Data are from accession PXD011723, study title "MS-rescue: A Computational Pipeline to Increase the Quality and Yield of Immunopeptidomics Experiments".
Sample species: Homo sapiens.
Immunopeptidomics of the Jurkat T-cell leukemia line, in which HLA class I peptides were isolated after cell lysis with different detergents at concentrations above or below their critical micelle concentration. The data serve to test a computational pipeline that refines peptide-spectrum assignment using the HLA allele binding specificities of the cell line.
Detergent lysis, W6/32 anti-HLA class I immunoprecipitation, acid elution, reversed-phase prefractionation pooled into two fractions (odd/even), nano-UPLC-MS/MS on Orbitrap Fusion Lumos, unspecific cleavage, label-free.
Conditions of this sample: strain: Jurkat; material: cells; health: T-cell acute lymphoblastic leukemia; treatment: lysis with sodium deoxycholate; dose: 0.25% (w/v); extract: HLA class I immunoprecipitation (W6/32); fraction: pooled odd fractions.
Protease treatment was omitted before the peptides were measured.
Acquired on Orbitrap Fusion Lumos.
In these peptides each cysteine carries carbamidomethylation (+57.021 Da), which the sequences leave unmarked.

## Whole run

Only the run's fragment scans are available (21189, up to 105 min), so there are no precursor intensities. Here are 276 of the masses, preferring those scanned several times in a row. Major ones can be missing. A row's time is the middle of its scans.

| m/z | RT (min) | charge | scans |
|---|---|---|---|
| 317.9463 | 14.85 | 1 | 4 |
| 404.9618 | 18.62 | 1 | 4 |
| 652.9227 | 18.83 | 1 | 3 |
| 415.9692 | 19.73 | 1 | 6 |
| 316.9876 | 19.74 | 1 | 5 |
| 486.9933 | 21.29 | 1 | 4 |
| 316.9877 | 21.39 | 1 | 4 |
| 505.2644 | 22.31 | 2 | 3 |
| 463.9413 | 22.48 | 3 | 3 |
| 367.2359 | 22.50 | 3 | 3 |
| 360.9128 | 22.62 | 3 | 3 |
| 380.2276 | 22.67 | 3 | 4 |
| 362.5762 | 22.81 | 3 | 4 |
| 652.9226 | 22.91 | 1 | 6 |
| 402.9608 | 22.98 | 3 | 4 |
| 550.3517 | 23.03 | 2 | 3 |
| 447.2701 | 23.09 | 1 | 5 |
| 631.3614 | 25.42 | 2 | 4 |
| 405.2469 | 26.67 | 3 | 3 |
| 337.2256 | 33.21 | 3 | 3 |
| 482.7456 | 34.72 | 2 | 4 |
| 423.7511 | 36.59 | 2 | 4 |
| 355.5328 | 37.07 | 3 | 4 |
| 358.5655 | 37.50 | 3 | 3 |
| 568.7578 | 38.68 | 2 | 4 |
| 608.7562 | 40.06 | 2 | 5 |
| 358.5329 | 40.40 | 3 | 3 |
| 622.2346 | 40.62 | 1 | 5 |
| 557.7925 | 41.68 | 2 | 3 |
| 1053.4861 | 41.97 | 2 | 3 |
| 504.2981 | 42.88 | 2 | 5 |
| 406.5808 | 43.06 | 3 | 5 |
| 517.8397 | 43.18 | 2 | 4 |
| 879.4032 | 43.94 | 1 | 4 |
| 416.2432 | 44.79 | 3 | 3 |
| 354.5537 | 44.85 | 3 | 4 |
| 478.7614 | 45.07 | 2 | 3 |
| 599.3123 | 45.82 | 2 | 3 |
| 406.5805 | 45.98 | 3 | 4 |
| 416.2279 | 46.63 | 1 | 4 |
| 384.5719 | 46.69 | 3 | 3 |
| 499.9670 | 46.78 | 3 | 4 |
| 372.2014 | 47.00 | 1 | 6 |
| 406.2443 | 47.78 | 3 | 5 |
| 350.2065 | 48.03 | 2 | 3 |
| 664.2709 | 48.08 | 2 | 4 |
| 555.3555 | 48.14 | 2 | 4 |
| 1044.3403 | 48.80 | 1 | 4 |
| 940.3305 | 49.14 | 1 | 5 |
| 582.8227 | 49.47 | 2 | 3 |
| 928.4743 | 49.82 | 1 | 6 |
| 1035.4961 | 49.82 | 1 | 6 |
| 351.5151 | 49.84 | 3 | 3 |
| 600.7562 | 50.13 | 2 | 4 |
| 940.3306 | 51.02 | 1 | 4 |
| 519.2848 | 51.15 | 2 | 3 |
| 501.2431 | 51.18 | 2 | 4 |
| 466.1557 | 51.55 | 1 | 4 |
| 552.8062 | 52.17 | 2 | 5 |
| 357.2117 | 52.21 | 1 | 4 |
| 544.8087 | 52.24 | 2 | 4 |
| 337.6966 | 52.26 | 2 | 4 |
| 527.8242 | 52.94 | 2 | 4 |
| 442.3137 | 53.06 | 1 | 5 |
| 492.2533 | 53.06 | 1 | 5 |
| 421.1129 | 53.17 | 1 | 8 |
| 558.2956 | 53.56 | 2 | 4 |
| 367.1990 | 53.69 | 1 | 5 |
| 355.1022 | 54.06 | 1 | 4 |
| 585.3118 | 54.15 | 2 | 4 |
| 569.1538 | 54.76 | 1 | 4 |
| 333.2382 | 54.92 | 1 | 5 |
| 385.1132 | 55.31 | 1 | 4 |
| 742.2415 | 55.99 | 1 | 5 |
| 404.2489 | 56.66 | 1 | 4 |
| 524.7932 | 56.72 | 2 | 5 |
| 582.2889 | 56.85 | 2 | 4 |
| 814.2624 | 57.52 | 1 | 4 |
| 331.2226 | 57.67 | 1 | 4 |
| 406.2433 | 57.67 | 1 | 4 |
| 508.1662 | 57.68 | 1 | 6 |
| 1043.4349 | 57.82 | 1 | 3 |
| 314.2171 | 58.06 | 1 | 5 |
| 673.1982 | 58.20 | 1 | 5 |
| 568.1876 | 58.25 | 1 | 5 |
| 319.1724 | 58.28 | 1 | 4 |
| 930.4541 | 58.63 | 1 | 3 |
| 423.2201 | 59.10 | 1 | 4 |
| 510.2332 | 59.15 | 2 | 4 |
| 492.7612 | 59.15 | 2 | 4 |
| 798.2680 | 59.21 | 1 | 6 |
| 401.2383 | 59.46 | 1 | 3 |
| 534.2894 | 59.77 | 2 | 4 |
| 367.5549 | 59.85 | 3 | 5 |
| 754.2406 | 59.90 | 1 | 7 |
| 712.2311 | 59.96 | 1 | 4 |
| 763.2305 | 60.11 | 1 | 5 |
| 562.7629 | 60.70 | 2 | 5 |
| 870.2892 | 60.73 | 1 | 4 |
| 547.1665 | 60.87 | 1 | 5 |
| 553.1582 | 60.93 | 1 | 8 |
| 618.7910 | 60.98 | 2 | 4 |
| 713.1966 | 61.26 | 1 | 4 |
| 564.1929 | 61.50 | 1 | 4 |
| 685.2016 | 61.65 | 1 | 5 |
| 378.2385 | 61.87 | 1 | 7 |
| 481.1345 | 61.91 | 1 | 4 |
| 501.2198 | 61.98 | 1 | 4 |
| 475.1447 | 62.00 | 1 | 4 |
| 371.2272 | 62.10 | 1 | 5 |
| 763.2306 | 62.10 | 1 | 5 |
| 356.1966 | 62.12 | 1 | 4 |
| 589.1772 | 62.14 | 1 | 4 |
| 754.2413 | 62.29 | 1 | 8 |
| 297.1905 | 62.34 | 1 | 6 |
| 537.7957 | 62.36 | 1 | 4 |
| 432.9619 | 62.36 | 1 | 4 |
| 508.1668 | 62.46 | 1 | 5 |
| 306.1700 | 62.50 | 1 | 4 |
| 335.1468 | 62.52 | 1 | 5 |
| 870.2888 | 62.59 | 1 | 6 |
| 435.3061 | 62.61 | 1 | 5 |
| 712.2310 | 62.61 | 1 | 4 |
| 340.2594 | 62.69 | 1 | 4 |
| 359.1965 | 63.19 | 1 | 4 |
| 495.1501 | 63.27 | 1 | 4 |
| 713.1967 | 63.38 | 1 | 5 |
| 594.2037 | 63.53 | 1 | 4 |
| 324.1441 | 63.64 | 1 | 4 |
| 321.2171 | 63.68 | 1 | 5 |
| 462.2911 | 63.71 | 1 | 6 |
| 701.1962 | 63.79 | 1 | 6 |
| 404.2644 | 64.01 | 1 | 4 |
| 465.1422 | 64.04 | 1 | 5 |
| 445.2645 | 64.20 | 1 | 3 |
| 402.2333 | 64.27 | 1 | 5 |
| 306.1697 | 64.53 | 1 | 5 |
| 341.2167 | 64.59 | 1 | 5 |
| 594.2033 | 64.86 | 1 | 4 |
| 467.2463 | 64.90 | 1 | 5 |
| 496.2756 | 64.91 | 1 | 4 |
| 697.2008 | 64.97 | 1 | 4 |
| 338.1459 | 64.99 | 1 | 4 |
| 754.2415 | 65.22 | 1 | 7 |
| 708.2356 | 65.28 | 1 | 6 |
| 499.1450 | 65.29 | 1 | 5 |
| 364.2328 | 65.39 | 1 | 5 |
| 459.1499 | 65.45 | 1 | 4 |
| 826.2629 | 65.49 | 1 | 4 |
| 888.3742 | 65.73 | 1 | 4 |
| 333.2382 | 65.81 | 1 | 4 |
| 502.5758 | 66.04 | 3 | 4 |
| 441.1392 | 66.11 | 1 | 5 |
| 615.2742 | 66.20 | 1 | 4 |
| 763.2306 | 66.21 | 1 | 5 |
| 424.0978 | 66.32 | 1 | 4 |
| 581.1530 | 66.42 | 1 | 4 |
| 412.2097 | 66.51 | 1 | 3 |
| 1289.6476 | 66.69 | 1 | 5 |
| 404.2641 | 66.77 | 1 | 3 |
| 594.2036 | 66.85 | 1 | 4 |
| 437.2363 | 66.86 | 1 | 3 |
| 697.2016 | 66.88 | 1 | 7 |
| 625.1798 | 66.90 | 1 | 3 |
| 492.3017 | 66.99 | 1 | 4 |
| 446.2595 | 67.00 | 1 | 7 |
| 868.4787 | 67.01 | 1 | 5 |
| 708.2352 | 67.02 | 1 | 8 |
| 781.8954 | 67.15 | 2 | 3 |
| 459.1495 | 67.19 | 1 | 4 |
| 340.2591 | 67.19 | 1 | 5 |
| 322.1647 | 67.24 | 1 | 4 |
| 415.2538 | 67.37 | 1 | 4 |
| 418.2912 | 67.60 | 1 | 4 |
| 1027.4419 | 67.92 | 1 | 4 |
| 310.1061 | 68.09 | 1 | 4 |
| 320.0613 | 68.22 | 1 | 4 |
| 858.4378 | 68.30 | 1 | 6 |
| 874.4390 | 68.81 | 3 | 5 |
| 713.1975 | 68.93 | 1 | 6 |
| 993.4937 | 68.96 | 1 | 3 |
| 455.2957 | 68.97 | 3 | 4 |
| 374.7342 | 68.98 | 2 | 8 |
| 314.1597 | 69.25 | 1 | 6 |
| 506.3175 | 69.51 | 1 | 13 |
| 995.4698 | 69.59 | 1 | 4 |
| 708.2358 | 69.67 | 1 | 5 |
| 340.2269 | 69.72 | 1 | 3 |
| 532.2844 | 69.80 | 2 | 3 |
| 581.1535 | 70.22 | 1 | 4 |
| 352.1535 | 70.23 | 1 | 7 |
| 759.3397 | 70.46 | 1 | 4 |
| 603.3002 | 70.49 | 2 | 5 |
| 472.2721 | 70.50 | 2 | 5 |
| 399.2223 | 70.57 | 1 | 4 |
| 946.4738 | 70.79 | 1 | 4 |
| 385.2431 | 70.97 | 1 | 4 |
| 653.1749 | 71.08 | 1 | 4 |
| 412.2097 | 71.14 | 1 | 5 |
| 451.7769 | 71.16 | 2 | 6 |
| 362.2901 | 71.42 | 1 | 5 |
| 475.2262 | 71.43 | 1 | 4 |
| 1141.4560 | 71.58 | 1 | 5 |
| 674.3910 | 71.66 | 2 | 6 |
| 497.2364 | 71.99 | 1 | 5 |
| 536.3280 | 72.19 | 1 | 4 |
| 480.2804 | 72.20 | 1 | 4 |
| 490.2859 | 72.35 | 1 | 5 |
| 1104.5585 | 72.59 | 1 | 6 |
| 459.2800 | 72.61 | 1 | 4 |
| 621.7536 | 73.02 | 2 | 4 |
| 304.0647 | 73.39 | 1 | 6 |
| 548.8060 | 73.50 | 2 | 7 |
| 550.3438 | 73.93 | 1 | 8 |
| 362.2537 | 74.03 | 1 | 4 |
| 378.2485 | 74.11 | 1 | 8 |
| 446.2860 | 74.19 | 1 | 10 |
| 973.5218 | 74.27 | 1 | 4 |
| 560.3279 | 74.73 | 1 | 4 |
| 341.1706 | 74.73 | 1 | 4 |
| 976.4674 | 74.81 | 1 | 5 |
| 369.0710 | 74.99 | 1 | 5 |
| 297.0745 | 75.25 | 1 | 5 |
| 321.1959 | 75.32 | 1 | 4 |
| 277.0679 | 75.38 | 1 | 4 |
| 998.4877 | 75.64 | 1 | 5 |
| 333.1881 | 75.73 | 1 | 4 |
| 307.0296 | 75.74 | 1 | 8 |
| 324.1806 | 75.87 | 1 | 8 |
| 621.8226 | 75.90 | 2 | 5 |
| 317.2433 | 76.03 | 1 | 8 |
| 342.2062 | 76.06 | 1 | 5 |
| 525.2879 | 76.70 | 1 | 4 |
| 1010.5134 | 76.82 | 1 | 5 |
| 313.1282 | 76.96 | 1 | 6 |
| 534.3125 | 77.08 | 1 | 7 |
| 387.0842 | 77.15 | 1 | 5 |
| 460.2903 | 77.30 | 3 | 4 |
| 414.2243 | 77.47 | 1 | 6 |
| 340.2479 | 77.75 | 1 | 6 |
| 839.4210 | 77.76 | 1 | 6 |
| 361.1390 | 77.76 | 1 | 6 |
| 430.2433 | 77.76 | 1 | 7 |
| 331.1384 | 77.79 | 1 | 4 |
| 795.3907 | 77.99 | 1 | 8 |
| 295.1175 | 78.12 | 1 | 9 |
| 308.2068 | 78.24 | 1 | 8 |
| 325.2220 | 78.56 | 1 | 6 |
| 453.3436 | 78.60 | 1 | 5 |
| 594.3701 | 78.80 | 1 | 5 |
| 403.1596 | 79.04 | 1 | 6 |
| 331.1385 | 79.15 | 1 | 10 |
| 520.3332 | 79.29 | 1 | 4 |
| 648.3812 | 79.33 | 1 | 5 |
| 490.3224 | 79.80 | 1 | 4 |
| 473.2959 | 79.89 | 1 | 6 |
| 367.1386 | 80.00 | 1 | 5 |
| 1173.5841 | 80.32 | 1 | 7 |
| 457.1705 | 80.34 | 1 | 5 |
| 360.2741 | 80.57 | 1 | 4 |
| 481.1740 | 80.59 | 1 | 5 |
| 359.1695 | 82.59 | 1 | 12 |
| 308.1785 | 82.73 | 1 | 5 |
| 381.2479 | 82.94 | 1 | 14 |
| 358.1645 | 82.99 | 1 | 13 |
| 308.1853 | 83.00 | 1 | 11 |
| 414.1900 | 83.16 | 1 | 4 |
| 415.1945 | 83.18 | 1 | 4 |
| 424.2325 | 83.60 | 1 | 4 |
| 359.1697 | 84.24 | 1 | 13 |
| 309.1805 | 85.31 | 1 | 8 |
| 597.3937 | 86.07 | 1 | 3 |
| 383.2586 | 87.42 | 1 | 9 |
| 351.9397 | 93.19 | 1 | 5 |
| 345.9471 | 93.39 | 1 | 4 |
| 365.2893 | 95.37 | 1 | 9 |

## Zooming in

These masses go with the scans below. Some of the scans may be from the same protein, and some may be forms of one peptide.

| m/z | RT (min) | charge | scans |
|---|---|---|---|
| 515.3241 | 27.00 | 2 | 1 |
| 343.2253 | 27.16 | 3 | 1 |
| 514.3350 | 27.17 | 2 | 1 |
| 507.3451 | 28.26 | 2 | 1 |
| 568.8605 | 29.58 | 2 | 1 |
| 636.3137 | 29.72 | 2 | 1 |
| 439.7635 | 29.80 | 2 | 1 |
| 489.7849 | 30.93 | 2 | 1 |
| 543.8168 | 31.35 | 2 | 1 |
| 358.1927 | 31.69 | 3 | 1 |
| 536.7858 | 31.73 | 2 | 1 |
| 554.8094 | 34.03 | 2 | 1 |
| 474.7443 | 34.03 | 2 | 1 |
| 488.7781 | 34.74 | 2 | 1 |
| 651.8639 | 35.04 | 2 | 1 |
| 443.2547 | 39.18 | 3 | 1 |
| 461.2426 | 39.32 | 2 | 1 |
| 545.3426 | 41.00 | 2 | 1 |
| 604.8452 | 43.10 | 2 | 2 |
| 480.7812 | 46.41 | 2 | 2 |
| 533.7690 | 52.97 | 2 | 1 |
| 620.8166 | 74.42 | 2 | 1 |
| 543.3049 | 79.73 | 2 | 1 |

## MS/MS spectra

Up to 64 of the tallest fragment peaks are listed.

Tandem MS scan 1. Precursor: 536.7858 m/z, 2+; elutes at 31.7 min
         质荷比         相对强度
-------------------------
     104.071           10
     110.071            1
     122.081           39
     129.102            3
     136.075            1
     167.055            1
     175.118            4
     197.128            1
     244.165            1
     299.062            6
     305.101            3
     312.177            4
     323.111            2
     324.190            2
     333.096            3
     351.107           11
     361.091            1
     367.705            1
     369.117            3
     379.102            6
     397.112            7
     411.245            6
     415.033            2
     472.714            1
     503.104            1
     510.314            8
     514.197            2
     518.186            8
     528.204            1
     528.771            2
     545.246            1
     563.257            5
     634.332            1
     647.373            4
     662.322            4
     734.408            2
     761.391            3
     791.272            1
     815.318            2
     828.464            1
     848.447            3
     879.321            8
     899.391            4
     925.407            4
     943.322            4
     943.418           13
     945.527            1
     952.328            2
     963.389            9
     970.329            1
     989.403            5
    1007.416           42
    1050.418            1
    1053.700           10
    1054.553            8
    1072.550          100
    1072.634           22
Marked peaks: 175.118 is y1 +R, 312.177 is y2 +H, 411.245 is y3 +V, 510.314 is y4 +V, 647.373 is y5 +H, 324.190 is y5++, 734.408 is y6 +S, 367.705 is y6++, 848.447 is y7 +N, 563.257 is b5, 662.322 is b6 +V, 761.391 is b7 +V, 545.246 is b5-H2O, 197.128 is a2, 634.332 is a6, 110.071 is imm. H
First choice: (pyro)-QINSHVVHR
Conf.: 0.90
Source protein: Malignant fibrous histiocytoma-amplified sequence 1 (MFHAS1, Q9Y4C4)

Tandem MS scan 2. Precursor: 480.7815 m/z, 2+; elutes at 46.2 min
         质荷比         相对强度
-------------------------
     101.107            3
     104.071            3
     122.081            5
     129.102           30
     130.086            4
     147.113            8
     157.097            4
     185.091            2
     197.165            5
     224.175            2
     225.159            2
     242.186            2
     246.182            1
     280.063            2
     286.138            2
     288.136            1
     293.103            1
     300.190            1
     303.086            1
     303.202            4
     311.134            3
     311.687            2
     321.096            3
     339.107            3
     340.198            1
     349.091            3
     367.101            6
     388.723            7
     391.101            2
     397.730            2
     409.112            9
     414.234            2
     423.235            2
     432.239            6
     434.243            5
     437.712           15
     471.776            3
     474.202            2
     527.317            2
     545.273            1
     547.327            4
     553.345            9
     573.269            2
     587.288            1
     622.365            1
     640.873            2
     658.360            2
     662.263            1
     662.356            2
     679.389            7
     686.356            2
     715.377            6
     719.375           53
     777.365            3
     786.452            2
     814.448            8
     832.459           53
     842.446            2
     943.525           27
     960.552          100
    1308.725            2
Marked peaks: 147.113 is y1 +K, 246.182 is y2 +V, 303.202 is y3 +G, 434.243 is y4 +M, 547.327 is y5 +I, 662.356 is y6 +D, 719.375 is y7 +G, 832.459 is y8 +L, 242.186 is b2 +KL, 414.234 is b4 +GD, 527.317 is b5 +I, 658.360 is b6 +M, 715.377 is b7 +G, 814.448 is b8 +V, 129.102 is y1-H2O, 130.086 is y1-NH3, 224.175 is b2-H2O, 225.159 is b2-NH3, 101.107 is a1, 786.452 is a8, 471.776 is p-H2O++, 960.552 is p, 286.138 is int LGD, 288.136 is int MGV
First choice: KLGDIMGVK
Conf.: 0.99
Source protein: Pre-mRNA-splicing factor ATP-dependent RNA helicase PRP16 (DHX38, Q92620)

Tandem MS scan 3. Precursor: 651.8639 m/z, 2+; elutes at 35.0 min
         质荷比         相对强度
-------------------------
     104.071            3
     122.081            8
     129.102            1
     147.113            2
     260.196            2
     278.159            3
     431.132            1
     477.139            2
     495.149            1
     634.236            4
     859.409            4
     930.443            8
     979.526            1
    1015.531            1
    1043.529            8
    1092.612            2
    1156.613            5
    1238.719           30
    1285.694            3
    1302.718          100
Marked peaks: 147.113 is y1 +K, 260.196 is y2 +L, 859.409 is b7, 930.443 is b8 +A, 1043.529 is b9 +L, 1156.613 is b10 +L, 129.102 is y1-H2O, 1015.531 is y9-H2O, 979.526 is b9-CH4SO, 1092.612 is b10-CH4SO, 1302.718 is p
First choice: RLM(ox)EQQGALLK
Conf.: 0.90
Source protein: Outer dense fiber protein 2 (ODF2, Q5BJF6)

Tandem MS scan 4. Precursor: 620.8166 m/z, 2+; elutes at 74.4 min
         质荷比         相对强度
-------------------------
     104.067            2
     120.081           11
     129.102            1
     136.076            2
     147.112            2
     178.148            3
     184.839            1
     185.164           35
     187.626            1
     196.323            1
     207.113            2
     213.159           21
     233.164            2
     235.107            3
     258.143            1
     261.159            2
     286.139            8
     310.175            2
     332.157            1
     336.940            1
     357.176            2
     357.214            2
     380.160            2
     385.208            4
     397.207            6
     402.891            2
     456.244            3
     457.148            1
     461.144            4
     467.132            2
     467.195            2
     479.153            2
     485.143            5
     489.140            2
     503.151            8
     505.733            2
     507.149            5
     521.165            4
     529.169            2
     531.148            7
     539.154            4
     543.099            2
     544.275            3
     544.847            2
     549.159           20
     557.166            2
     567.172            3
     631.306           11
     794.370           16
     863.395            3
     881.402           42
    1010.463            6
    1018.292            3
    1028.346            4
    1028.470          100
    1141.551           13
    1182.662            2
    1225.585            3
Marked peaks: 147.112 is y1 +K, 310.175 is y2 +Y, 397.207 is y3 +S, 544.275 is y4 +F, 631.306 is y5 +S, 794.370 is y6 +Y, 881.402 is y7 +S, 1028.470 is y8 +F, 1141.551 is y9 +L, 213.159 is b2 +VL, 129.102 is y1-H2O, 863.395 is y7-H2O, 1010.463 is y8-H2O, 505.733 is y8-H2O++, 185.164 is a2, 207.113 is int FS-CO, 233.164 is int LF-CO, 235.107 is int FS, 261.159 is int LF, 120.081 is imm. F, 136.076 is imm. Y
First choice: VLFSYSFSYK
Conf.: 0.99
Source protein: ATP synthase F(0) complex subunit f, mitochondrial (ATP5MF, P56134)

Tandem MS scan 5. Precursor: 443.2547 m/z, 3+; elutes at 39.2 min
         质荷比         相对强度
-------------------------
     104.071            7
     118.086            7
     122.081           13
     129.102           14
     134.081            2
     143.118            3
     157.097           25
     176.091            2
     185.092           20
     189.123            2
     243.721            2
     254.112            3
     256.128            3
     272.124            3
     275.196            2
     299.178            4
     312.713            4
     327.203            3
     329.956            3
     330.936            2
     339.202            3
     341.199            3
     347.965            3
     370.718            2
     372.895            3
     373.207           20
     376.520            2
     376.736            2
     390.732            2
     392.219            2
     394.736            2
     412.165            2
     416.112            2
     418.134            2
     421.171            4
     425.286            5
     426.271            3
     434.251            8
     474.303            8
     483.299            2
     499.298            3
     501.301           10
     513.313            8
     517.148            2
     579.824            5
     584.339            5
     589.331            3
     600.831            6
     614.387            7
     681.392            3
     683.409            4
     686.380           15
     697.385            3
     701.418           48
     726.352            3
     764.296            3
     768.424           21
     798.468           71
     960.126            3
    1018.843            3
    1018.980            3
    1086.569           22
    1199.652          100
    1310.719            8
Marked peaks: no ion series assigned
First choice: none found

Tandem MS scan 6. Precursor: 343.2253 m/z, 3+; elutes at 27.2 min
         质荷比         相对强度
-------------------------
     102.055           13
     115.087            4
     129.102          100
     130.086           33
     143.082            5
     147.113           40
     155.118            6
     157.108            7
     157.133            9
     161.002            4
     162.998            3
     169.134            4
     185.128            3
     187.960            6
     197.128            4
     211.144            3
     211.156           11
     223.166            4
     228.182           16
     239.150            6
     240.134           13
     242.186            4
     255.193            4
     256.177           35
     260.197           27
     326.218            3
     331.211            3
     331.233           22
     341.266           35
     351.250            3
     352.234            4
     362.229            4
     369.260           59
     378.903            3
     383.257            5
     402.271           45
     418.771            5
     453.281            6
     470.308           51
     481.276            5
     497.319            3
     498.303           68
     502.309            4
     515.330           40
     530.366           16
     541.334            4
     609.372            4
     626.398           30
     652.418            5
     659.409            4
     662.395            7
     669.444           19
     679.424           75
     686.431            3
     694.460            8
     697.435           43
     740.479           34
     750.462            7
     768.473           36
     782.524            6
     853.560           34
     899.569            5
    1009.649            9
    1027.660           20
Marked peaks: 147.113 is y1 +K, 260.197 is y2 +L, 331.233 is y3 +A, 402.271 is y4 +A, 530.366 is y5 +K, 659.409 is y6 +E, 256.177 is b2 +RV, 369.260 is b3 +L, 498.303 is b4 +E, 626.398 is b5 +K, 697.435 is b6 +A, 768.473 is b7 +A, 129.102 is y1-H2O, 130.086 is y1-NH3, 242.186 is y2-H2O, 239.150 is b2-NH3, 351.250 is b3-H2O, 352.234 is b3-NH3, 481.276 is b4-NH3, 609.372 is b5-NH3, 679.424 is b6-H2O, 750.462 is b7-H2O, 228.182 is a2, 341.266 is a3, 470.308 is a4, 669.444 is a6, 740.479 is a7, 1027.660 is p, 115.087 is int AA-CO, 143.082 is int AA, 157.133 is int AL-CO, 185.128 is int AL, 102.055 is imm. E
First choice: RVLEKAALK
Conf.: 0.99
Source protein: Saccharopine dehydrogenase-like oxidoreductase (SCCPDH, Q8NBX0)

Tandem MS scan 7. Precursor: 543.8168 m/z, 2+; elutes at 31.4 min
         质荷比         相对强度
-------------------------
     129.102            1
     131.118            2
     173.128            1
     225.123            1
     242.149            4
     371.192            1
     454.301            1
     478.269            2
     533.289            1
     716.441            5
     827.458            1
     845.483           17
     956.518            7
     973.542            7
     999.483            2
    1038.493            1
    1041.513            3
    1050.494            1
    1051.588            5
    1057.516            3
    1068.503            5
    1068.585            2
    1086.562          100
Marked peaks: 716.441 is y6, 845.483 is y7 +E, 973.542 is y8 +Q, 242.149 is b2 +LQ, 371.192 is b3 +E, 129.102 is y1-H2O, 956.518 is y8-NH3, 478.269 is y8-H2O++, 225.123 is b2-NH3
First choice: LQESNVRLK
Conf.: 0.55
Other possibilities: IQEVLNRSK 0.35
Source protein: Septin-6 (SEPTIN6, Q14141) (or a close relative), if the peptide is right

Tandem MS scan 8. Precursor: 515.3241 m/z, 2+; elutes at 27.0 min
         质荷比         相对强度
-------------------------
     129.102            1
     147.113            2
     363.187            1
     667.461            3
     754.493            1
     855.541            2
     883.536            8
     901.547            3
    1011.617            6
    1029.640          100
Marked peaks: 147.113 is y1 +K, 363.187 is y3 +SE, 901.547 is y8, 667.461 is b6, 754.493 is b7 +S, 883.536 is b8 +E, 129.102 is y1-H2O, 855.541 is a8, 1029.640 is p
First choice: KLRGIVSEK
Conf.: 0.90
Source protein: Centromere-associated protein E (CENPE, Q02224)

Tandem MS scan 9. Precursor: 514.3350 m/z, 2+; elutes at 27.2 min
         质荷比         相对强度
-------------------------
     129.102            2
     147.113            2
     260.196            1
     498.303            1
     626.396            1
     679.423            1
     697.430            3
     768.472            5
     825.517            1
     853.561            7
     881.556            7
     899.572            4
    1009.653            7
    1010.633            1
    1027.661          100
Same neutral mass as scan 6, at another charge and at about the same time. Recurring here: that scan's b4, b5, b6, b7, y1 and y2.
Marked peaks: 147.113 is y1 +K, 260.196 is y2 +L, 498.303 is b4, 626.396 is b5 +K, 697.430 is b6 +A, 768.472 is b7 +A, 881.556 is b8 +L, 129.102 is y1-H2O, 679.423 is b6-H2O, 853.561 is a8, 1027.661 is p
First choice: RVLEKAALK
Conf.: 0.99
Source protein: Saccharopine dehydrogenase-like oxidoreductase (SCCPDH, Q8NBX0)

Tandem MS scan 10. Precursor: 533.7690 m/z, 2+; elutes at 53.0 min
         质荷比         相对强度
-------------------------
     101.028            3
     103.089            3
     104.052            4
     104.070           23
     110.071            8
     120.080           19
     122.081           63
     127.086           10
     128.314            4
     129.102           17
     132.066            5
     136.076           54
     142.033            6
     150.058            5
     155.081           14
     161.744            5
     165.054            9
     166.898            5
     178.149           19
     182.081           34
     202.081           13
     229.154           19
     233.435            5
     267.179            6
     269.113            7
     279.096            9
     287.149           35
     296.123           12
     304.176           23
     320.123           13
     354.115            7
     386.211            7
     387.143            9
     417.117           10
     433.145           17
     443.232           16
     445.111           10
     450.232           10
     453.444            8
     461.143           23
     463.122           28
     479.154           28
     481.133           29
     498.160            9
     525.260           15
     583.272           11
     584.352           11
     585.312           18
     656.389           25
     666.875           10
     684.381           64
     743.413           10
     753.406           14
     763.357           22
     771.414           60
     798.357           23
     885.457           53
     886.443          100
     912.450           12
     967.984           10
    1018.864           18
Marked peaks: 182.081 is y1 +Y, 296.123 is y2 +N, 763.357 is y7, 304.176 is b2 +FR, 585.312 is b5 +PPS, 684.381 is b6 +V, 771.414 is b7 +S, 386.211 is b7++, 885.457 is b8 +N, 443.232 is b8++, 279.096 is y2-NH3, 287.149 is b2-NH3, 753.406 is b7-H2O, 656.389 is a6, 743.413 is a7, 525.260 is p-NH3++, 202.081 is int SN, 120.080 is imm. F, 136.076 is imm. Y
First choice: FRPPSVSNY
Conf.: 0.99
Source protein: Sestrin-1 (SESN1, Q9Y6P5)

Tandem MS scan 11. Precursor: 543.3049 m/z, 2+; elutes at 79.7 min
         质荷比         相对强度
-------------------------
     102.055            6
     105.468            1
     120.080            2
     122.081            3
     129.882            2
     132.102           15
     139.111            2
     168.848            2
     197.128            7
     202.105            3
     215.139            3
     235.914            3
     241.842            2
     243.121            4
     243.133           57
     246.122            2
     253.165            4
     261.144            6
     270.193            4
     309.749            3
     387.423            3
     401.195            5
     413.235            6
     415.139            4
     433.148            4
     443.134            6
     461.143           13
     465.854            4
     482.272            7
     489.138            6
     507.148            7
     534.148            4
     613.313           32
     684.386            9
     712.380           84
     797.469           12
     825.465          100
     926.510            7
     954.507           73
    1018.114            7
Marked peaks: 132.102 is y1 +L, 261.144 is y2 +E, 270.193 is b2 +LR, 482.272 is b4 +PD, 613.313 is b5 +M, 712.380 is b6 +V, 825.465 is b7 +L, 413.235 is b7++, 954.507 is b8 +E, 243.133 is y2-H2O, 253.165 is b2-NH3, 684.386 is a6, 797.469 is a7, 926.510 is a8, 102.055 is imm. E
First choice: LRPDMVLEL
Conf.: 0.99
Source protein: Clathrin heavy chain 2 (CLTCL1, P53675)

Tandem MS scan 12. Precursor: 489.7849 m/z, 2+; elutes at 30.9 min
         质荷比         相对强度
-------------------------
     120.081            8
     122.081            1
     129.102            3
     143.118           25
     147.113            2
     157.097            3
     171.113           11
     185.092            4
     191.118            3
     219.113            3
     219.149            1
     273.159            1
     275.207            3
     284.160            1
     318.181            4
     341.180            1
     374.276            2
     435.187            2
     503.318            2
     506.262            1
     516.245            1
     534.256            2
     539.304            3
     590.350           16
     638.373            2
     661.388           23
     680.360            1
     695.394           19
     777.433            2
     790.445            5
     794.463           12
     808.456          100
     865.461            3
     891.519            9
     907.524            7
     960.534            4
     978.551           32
Marked peaks: 147.113 is y1 +K, 275.207 is y2 +K, 374.276 is y3 +V, 503.318 is y4 +E, 590.350 is y5 +S, 661.388 is y6 +A, 808.456 is y7 +F, 907.524 is y8 +V, 171.113 is b2 +AV, 318.181 is b3 +F, 129.102 is y1-H2O, 790.445 is y7-H2O, 143.118 is a2, 191.118 is int FA-CO, 219.113 is int FA, 435.187 is int FASE, 120.081 is imm. F
First choice: AVFASEVKK
Conf.: 0.99
Source protein: rRNA 2'-O-methyltransferase fibrillarin (FBL, P22087)
Probable co-eluting peptide: SPVGVNHRL, charge 2, m/z 489.78; its peaks: 185.092 is b2, 284.160 is b3, 341.180 is b4, 539.304 is y4, 638.373 is y5, 695.394 is y6, 794.463 is y7, 891.519 is y8

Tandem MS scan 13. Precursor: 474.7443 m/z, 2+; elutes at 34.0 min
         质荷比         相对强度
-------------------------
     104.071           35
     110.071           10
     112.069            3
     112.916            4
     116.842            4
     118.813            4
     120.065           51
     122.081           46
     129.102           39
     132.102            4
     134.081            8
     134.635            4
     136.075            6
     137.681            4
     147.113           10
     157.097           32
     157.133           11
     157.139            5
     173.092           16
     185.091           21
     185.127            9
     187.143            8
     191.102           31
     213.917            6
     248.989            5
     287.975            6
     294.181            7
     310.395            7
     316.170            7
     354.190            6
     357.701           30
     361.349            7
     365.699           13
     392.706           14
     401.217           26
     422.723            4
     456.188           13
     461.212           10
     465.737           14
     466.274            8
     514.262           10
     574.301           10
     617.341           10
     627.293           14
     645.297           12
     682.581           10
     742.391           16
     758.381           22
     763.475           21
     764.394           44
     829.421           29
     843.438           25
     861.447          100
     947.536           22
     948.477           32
Marked peaks: 120.065 is y1 +T, 191.102 is y2 +A, 764.394 is y7, 861.447 is y8 +P, 185.091 is b2 +SP, 514.262 is b5 +NSK, 645.297 is b6 +M, 758.381 is b7 +L, 829.421 is b8 +A, 173.092 is y2-H2O, 843.438 is y8-H2O, 627.293 is b6-H2O, 157.097 is a2, 465.737 is p-H2O++, 948.477 is p, 157.133 is int LA-CO, 185.127 is int LA, 316.170 is int MLA, 461.212 is int NSKM
First choice: SPNSKMLAT
Conf.: 0.99
Source protein: U4/U6 small nuclear ribonucleoprotein Prp4 (PRPF4, O43172)

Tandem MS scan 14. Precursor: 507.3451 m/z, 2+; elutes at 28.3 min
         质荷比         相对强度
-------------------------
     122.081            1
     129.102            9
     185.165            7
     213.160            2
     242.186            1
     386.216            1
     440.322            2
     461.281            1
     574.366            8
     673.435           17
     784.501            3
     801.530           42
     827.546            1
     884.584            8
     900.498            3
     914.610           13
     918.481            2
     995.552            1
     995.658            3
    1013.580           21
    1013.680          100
Marked peaks: 461.281 is y4, 574.366 is y5 +I, 673.435 is y6 +V, 801.530 is y7 +K, 914.610 is y8 +L, 213.160 is b2 +VL, 440.322 is b4 +KV, 129.102 is y1-H2O, 784.501 is y7-NH3, 185.165 is a2, 1013.680 is p
First choice: VLKVIRTGK
Conf.: 0.99
Source protein: Ribosome biogenesis protein NSA2 homolog (NSA2, O95478)

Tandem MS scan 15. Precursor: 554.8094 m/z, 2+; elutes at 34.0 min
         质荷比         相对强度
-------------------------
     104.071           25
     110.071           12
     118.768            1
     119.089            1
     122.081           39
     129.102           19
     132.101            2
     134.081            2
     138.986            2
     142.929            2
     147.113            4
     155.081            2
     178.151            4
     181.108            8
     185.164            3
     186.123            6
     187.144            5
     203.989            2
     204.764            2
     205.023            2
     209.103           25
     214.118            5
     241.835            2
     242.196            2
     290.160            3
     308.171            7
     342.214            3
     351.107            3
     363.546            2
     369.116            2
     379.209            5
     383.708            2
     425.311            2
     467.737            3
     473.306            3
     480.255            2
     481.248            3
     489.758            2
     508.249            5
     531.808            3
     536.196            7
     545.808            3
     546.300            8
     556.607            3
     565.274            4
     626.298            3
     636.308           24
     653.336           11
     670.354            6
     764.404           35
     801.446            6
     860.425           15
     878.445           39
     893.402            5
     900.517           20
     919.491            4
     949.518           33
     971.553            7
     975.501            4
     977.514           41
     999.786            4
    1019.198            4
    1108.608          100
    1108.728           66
Marked peaks: 132.101 is y1 +L, 473.306 is y4 +KNV, 801.446 is y8, 900.517 is y9 +V, 971.553 is y10 +A, 209.103 is b2 +HA, 308.171 is b3 +V, 379.209 is b4 +A, 508.249 is b5 +E, 565.274 is b6 +G, 636.308 is b7 +A, 764.404 is b8 +K, 878.445 is b9 +N, 977.514 is b10 +V, 290.160 is b3-H2O, 480.255 is b10-H2O++, 181.108 is a2, 949.518 is a10, 545.808 is p-H2O++, 546.300 is p-NH3++, 1108.608 is p, 186.123 is int NV-CO, 214.118 is int NV, 342.214 is int KNV, 110.071 is imm. H
First choice: HAVAEGAKNVL
Conf.: 0.99
Source protein: Serine/threonine-protein kinase N1 (PKN1, Q16512)

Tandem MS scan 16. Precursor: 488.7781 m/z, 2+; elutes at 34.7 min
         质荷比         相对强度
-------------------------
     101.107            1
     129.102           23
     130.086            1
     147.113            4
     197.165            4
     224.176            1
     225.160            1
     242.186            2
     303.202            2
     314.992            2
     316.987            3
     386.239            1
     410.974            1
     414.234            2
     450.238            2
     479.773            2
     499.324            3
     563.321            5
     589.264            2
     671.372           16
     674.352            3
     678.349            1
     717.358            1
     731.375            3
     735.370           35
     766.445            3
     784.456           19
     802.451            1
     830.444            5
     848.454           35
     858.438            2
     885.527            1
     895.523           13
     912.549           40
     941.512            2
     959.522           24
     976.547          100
Compared with scan 2, the neutral mass is about 15.99 Da heavier. The peaks in common include scan 2's b2, b4, y1 and y3. Moved by the same mass: that scan's b6 to 674.352, b7 to 731.375, b8 to 830.444, y4 to 450.238, y5 to 563.321.
Marked peaks: 147.113 is y1 +K, 303.202 is y3 +GV, 450.238 is y4 +M(ox), 563.321 is y5 +I, 678.349 is y6 +D, 735.370 is y7 +G, 848.454 is y8 +L, 242.186 is b2 +KL, 414.234 is b4 +GD, 674.352 is b6 +IM(ox), 731.375 is b7 +G, 830.444 is b8 +V, 129.102 is y1-H2O, 130.086 is y1-NH3, 499.324 is y5-CH4SO, 671.372 is y7-CH4SO, 717.358 is y7-H2O, 784.456 is y8-CH4SO, 224.176 is b2-H2O, 225.160 is b2-NH3, 766.445 is b8-CH4SO, 101.107 is a1, 386.239 is a4, 802.451 is a8, 479.773 is p-H2O++, 976.547 is p
First choice: KLGDIM(ox)GVK
Conf.: 0.99
Source protein: Pre-mRNA-splicing factor ATP-dependent RNA helicase PRP16 (DHX38, Q92620)

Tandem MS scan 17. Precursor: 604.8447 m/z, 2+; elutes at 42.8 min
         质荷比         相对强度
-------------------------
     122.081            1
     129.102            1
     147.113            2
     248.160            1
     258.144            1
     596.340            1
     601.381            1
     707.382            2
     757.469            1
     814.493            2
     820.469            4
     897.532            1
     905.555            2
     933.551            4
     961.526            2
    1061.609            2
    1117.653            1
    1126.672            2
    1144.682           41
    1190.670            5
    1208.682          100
Marked peaks: 147.113 is y1 +K, 248.160 is y2 +T, 601.381 is b5, 757.469 is b7 +GV, 814.493 is b8 +G, 961.526 is b9 +M(ox), 129.102 is y1-H2O, 897.532 is b9-CH4SO, 1208.682 is p
First choice: RVFVVGVGM(ox)TK
Conf.: 0.90
Source protein: Sterol carrier protein 2 (SCP2, P22307)

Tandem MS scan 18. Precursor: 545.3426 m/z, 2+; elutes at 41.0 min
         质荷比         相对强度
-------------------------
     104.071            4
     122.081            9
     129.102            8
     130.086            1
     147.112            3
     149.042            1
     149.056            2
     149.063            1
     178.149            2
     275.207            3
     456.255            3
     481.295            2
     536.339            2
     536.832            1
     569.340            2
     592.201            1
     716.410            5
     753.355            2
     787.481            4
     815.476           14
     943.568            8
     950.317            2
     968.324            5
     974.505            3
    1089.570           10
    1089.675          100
Marked peaks: 147.112 is y1 +K, 275.207 is y2 +K, 456.255 is b4, 569.340 is b5 +I, 716.410 is b6 +F, 815.476 is b7 +V, 943.568 is b8 +K, 129.102 is y1-H2O, 130.086 is y1-NH3, 787.481 is a7, 536.339 is p-H2O++, 536.832 is p-NH3++, 1089.675 is p
First choice: RIADIFVKK
Conf.: 0.99
Source protein: FYVE, RhoGEF and PH domain-containing protein 6 (FGD6, Q6ZV73)

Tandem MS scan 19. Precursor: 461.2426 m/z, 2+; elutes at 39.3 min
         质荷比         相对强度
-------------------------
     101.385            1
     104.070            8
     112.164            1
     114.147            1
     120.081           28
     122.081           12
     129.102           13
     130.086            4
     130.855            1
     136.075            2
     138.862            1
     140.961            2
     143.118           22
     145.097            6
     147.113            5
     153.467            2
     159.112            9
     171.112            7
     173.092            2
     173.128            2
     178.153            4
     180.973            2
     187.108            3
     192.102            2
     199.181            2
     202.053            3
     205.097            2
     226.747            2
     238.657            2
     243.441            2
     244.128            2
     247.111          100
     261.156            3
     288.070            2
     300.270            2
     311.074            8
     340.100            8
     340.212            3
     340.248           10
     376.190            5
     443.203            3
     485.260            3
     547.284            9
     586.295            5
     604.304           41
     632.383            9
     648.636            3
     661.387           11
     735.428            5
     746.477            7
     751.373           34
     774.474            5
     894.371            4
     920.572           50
Marked peaks: 147.113 is y1 +K, 261.156 is y2 +N, 547.284 is y5 +GTQ, 604.304 is y6 +G, 751.373 is y7 +F, 376.190 is y7++, 171.112 is b2 +GL, 129.102 is y1-H2O, 130.086 is y1-NH3, 244.128 is y2-NH3, 586.295 is y6-H2O, 143.118 is a2, 120.081 is imm. F
First choice: GLFGGTQNK
Conf.: 0.99
Source protein: Nucleoporin p54 (NUP54, Q7Z3B4)

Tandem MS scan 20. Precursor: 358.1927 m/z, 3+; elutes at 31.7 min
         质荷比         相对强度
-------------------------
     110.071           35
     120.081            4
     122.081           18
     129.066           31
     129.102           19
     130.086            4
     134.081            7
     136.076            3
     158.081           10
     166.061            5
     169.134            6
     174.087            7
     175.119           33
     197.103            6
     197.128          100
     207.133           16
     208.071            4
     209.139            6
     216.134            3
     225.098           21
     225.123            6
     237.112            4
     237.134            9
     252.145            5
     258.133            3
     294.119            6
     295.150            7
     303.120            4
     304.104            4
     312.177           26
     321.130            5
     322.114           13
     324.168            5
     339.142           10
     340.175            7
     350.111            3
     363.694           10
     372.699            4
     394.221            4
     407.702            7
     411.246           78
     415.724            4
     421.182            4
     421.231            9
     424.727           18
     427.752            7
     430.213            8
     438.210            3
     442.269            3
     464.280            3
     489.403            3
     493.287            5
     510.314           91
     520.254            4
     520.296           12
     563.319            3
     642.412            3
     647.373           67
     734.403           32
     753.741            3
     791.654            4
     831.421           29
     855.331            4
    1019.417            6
Same neutral mass as scan 1, in a different charge state and at about the same time. Shared peaks include that scan's y1, y2, y3, y4, y5 and y6.
Marked peaks: 175.119 is y1 +R, 312.177 is y2 +H, 411.246 is y3 +V, 510.314 is y4 +V, 647.373 is y5 +H, 734.403 is y6 +S, 424.727 is y7++ +N, 225.123 is b2 +(pyro)-QI, 295.150 is y2-NH3, 394.221 is y3-NH3, 493.287 is y4-NH3, 831.421 is y7-NH3, 415.724 is y7-H2O++, 197.128 is a2, 197.103 is int SH-CO, 209.139 is int HV-CO, 225.098 is int SH, 237.134 is int HV, 321.130 is int NSH-H2O, 324.168 is int SHV, 339.142 is int NSH, 438.210 is int NSHV, 110.071 is imm. H
First choice: (pyro)-QINSHVVHR
Conf.: 0.99
Source protein: Malignant fibrous histiocytoma-amplified sequence 1 (MFHAS1, Q9Y4C4)

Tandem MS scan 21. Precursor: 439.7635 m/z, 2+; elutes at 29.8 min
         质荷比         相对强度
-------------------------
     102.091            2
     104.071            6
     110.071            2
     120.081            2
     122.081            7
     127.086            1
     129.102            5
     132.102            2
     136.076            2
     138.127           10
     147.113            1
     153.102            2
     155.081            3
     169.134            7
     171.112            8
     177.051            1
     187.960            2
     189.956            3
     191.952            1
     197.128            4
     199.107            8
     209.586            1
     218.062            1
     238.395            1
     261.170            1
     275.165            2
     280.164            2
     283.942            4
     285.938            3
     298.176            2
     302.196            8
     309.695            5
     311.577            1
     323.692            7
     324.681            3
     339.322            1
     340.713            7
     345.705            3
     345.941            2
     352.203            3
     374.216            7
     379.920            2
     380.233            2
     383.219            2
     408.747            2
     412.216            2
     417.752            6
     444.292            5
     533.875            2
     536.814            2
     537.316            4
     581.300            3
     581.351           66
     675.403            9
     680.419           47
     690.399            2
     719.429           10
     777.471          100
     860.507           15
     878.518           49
Marked peaks: 132.102 is y1 +L, 444.292 is y4 +RGV, 581.351 is y5 +H, 680.419 is y6 +V, 340.713 is y6++, 777.471 is y7 +P, 199.107 is b2 +TP, 298.176 is b3 +V, 324.681 is b6++ +HRG, 374.216 is b7++ +V, 280.164 is b3-H2O, 171.112 is a2, 878.518 is p, 169.134 is int PV-CO, 197.128 is int PV, 110.071 is imm. H
First choice: TPVHRGVL
Conf.: 0.99
Source protein: Condensin-2 complex subunit G2 (NCAPG2, Q86XI2)

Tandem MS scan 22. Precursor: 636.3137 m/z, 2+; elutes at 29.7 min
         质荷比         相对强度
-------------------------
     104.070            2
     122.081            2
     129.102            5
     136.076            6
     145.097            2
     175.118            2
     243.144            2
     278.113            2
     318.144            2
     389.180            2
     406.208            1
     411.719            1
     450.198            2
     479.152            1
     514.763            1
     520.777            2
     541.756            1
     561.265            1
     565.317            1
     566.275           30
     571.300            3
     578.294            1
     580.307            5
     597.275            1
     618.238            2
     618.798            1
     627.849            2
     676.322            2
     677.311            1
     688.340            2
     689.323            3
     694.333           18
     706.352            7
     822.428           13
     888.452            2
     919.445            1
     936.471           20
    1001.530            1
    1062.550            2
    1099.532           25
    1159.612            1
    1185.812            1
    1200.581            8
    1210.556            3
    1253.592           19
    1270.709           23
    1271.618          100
Marked peaks: 175.118 is y1 +R, 566.275 is y4 +PMY, 694.333 is y5 +Q, 822.428 is y6 +K, 411.719 is y6++, 936.471 is y7 +N, 1099.532 is y8 +Y, 1200.581 is y9 +T, 450.198 is b4, 578.294 is b5 +K, 706.352 is b6 +Q, 677.311 is y5-NH3, 919.445 is y7-NH3, 541.756 is y8-NH3++, 318.144 is b3-H2O, 561.265 is b5-NH3, 688.340 is b6-H2O, 689.323 is b6-NH3, 145.097 is a2, 1271.618 is p, 243.144 is int NK, 278.113 is int YN, 406.208 is int YNK, 136.076 is imm. Y
First choice: ATYNKQPMYR
Conf.: 0.99
Source protein: DNA (cytosine-5)-methyltransferase 3A (DNMT3A, Q9Y6K1)

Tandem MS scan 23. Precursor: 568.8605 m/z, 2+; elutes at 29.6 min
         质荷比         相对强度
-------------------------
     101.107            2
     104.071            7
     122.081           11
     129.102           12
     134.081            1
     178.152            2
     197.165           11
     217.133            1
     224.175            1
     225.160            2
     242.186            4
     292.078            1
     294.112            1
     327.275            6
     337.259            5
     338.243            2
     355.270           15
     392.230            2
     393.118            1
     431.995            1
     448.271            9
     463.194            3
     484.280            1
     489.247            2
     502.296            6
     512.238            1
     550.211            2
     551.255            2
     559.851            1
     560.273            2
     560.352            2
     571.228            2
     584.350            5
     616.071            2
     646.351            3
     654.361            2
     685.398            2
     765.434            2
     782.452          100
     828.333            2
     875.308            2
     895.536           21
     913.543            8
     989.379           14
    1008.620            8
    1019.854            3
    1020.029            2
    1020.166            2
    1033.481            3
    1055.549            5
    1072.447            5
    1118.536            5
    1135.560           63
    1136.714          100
Marked peaks: 584.350 is y5, 685.398 is y6 +T, 782.452 is y7 +P, 895.536 is y8 +I, 448.271 is y8++, 1008.620 is y9 +I, 242.186 is b2 +KI, 355.270 is b3 +I, 129.102 is y1-H2O, 224.175 is b2-H2O, 225.160 is b2-NH3, 337.259 is b3-H2O, 338.243 is b3-NH3, 101.107 is a1, 327.275 is a3, 559.851 is p-H2O++, 560.352 is p-NH3++, 1136.714 is p
First choice: KIIPTPPRSK
Conf.: 0.99
Source protein: Membrane-bound transcription factor site-1 protease (MBTPS1, Q14703)

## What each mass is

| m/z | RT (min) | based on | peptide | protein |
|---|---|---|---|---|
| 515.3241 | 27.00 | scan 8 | KLRGIVSEK | CENPE |
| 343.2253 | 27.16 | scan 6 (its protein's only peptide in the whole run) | RVLEKAALK | SCCPDH (rests on one peptide) |
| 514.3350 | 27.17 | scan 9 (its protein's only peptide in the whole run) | RVLEKAALK | SCCPDH (rests on one peptide) |
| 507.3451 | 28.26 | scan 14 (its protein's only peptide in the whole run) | VLKVIRTGK | NSA2 (rests on one peptide) |
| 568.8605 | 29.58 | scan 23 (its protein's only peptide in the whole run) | KIIPTPPRSK | MBTPS1 (rests on one peptide) |
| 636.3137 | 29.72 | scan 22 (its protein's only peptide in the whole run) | ATYNKQPMYR | DNMT3A (rests on one peptide) |
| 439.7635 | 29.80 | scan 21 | TPVHRGVL | NCAPG2 |
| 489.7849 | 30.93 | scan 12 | AVFASEVKK | FBL |
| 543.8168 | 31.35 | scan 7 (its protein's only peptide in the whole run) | LQESNVRLK (uncertain) | SEPTIN6 (or a close relative), if the peptide is right (rests on one peptide) |
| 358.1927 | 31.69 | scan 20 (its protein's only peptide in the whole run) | (pyro)-QINSHVVHR | MFHAS1 (rests on one peptide) |
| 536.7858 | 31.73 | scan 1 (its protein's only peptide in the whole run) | (pyro)-QINSHVVHR | MFHAS1 (rests on one peptide) |
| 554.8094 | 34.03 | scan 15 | HAVAEGAKNVL | PKN1 |
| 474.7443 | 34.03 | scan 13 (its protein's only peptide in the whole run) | SPNSKMLAT | PRPF4 (rests on one peptide) |
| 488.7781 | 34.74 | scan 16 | KLGDIM(ox)GVK | DHX38 |
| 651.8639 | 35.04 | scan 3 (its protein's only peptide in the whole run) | RLM(ox)EQQGALLK | ODF2 (rests on one peptide) |
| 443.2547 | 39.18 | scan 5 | unlabelled | - |
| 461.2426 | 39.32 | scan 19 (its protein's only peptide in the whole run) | GLFGGTQNK | NUP54 (rests on one peptide) |
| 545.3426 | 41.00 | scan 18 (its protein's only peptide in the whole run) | RIADIFVKK | FGD6 (rests on one peptide) |
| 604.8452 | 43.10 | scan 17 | RVFVVGVGM(ox)TK | SCP2 |
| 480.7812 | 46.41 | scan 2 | KLGDIMGVK | DHX38 |
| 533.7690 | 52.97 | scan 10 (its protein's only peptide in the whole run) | FRPPSVSNY | SESN1 (rests on one peptide) |
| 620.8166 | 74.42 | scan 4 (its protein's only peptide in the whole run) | VLFSYSFSYK | ATP5MF (rests on one peptide) |
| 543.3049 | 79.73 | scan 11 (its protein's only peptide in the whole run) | LRPDMVLEL | CLTCL1 (rests on one peptide) |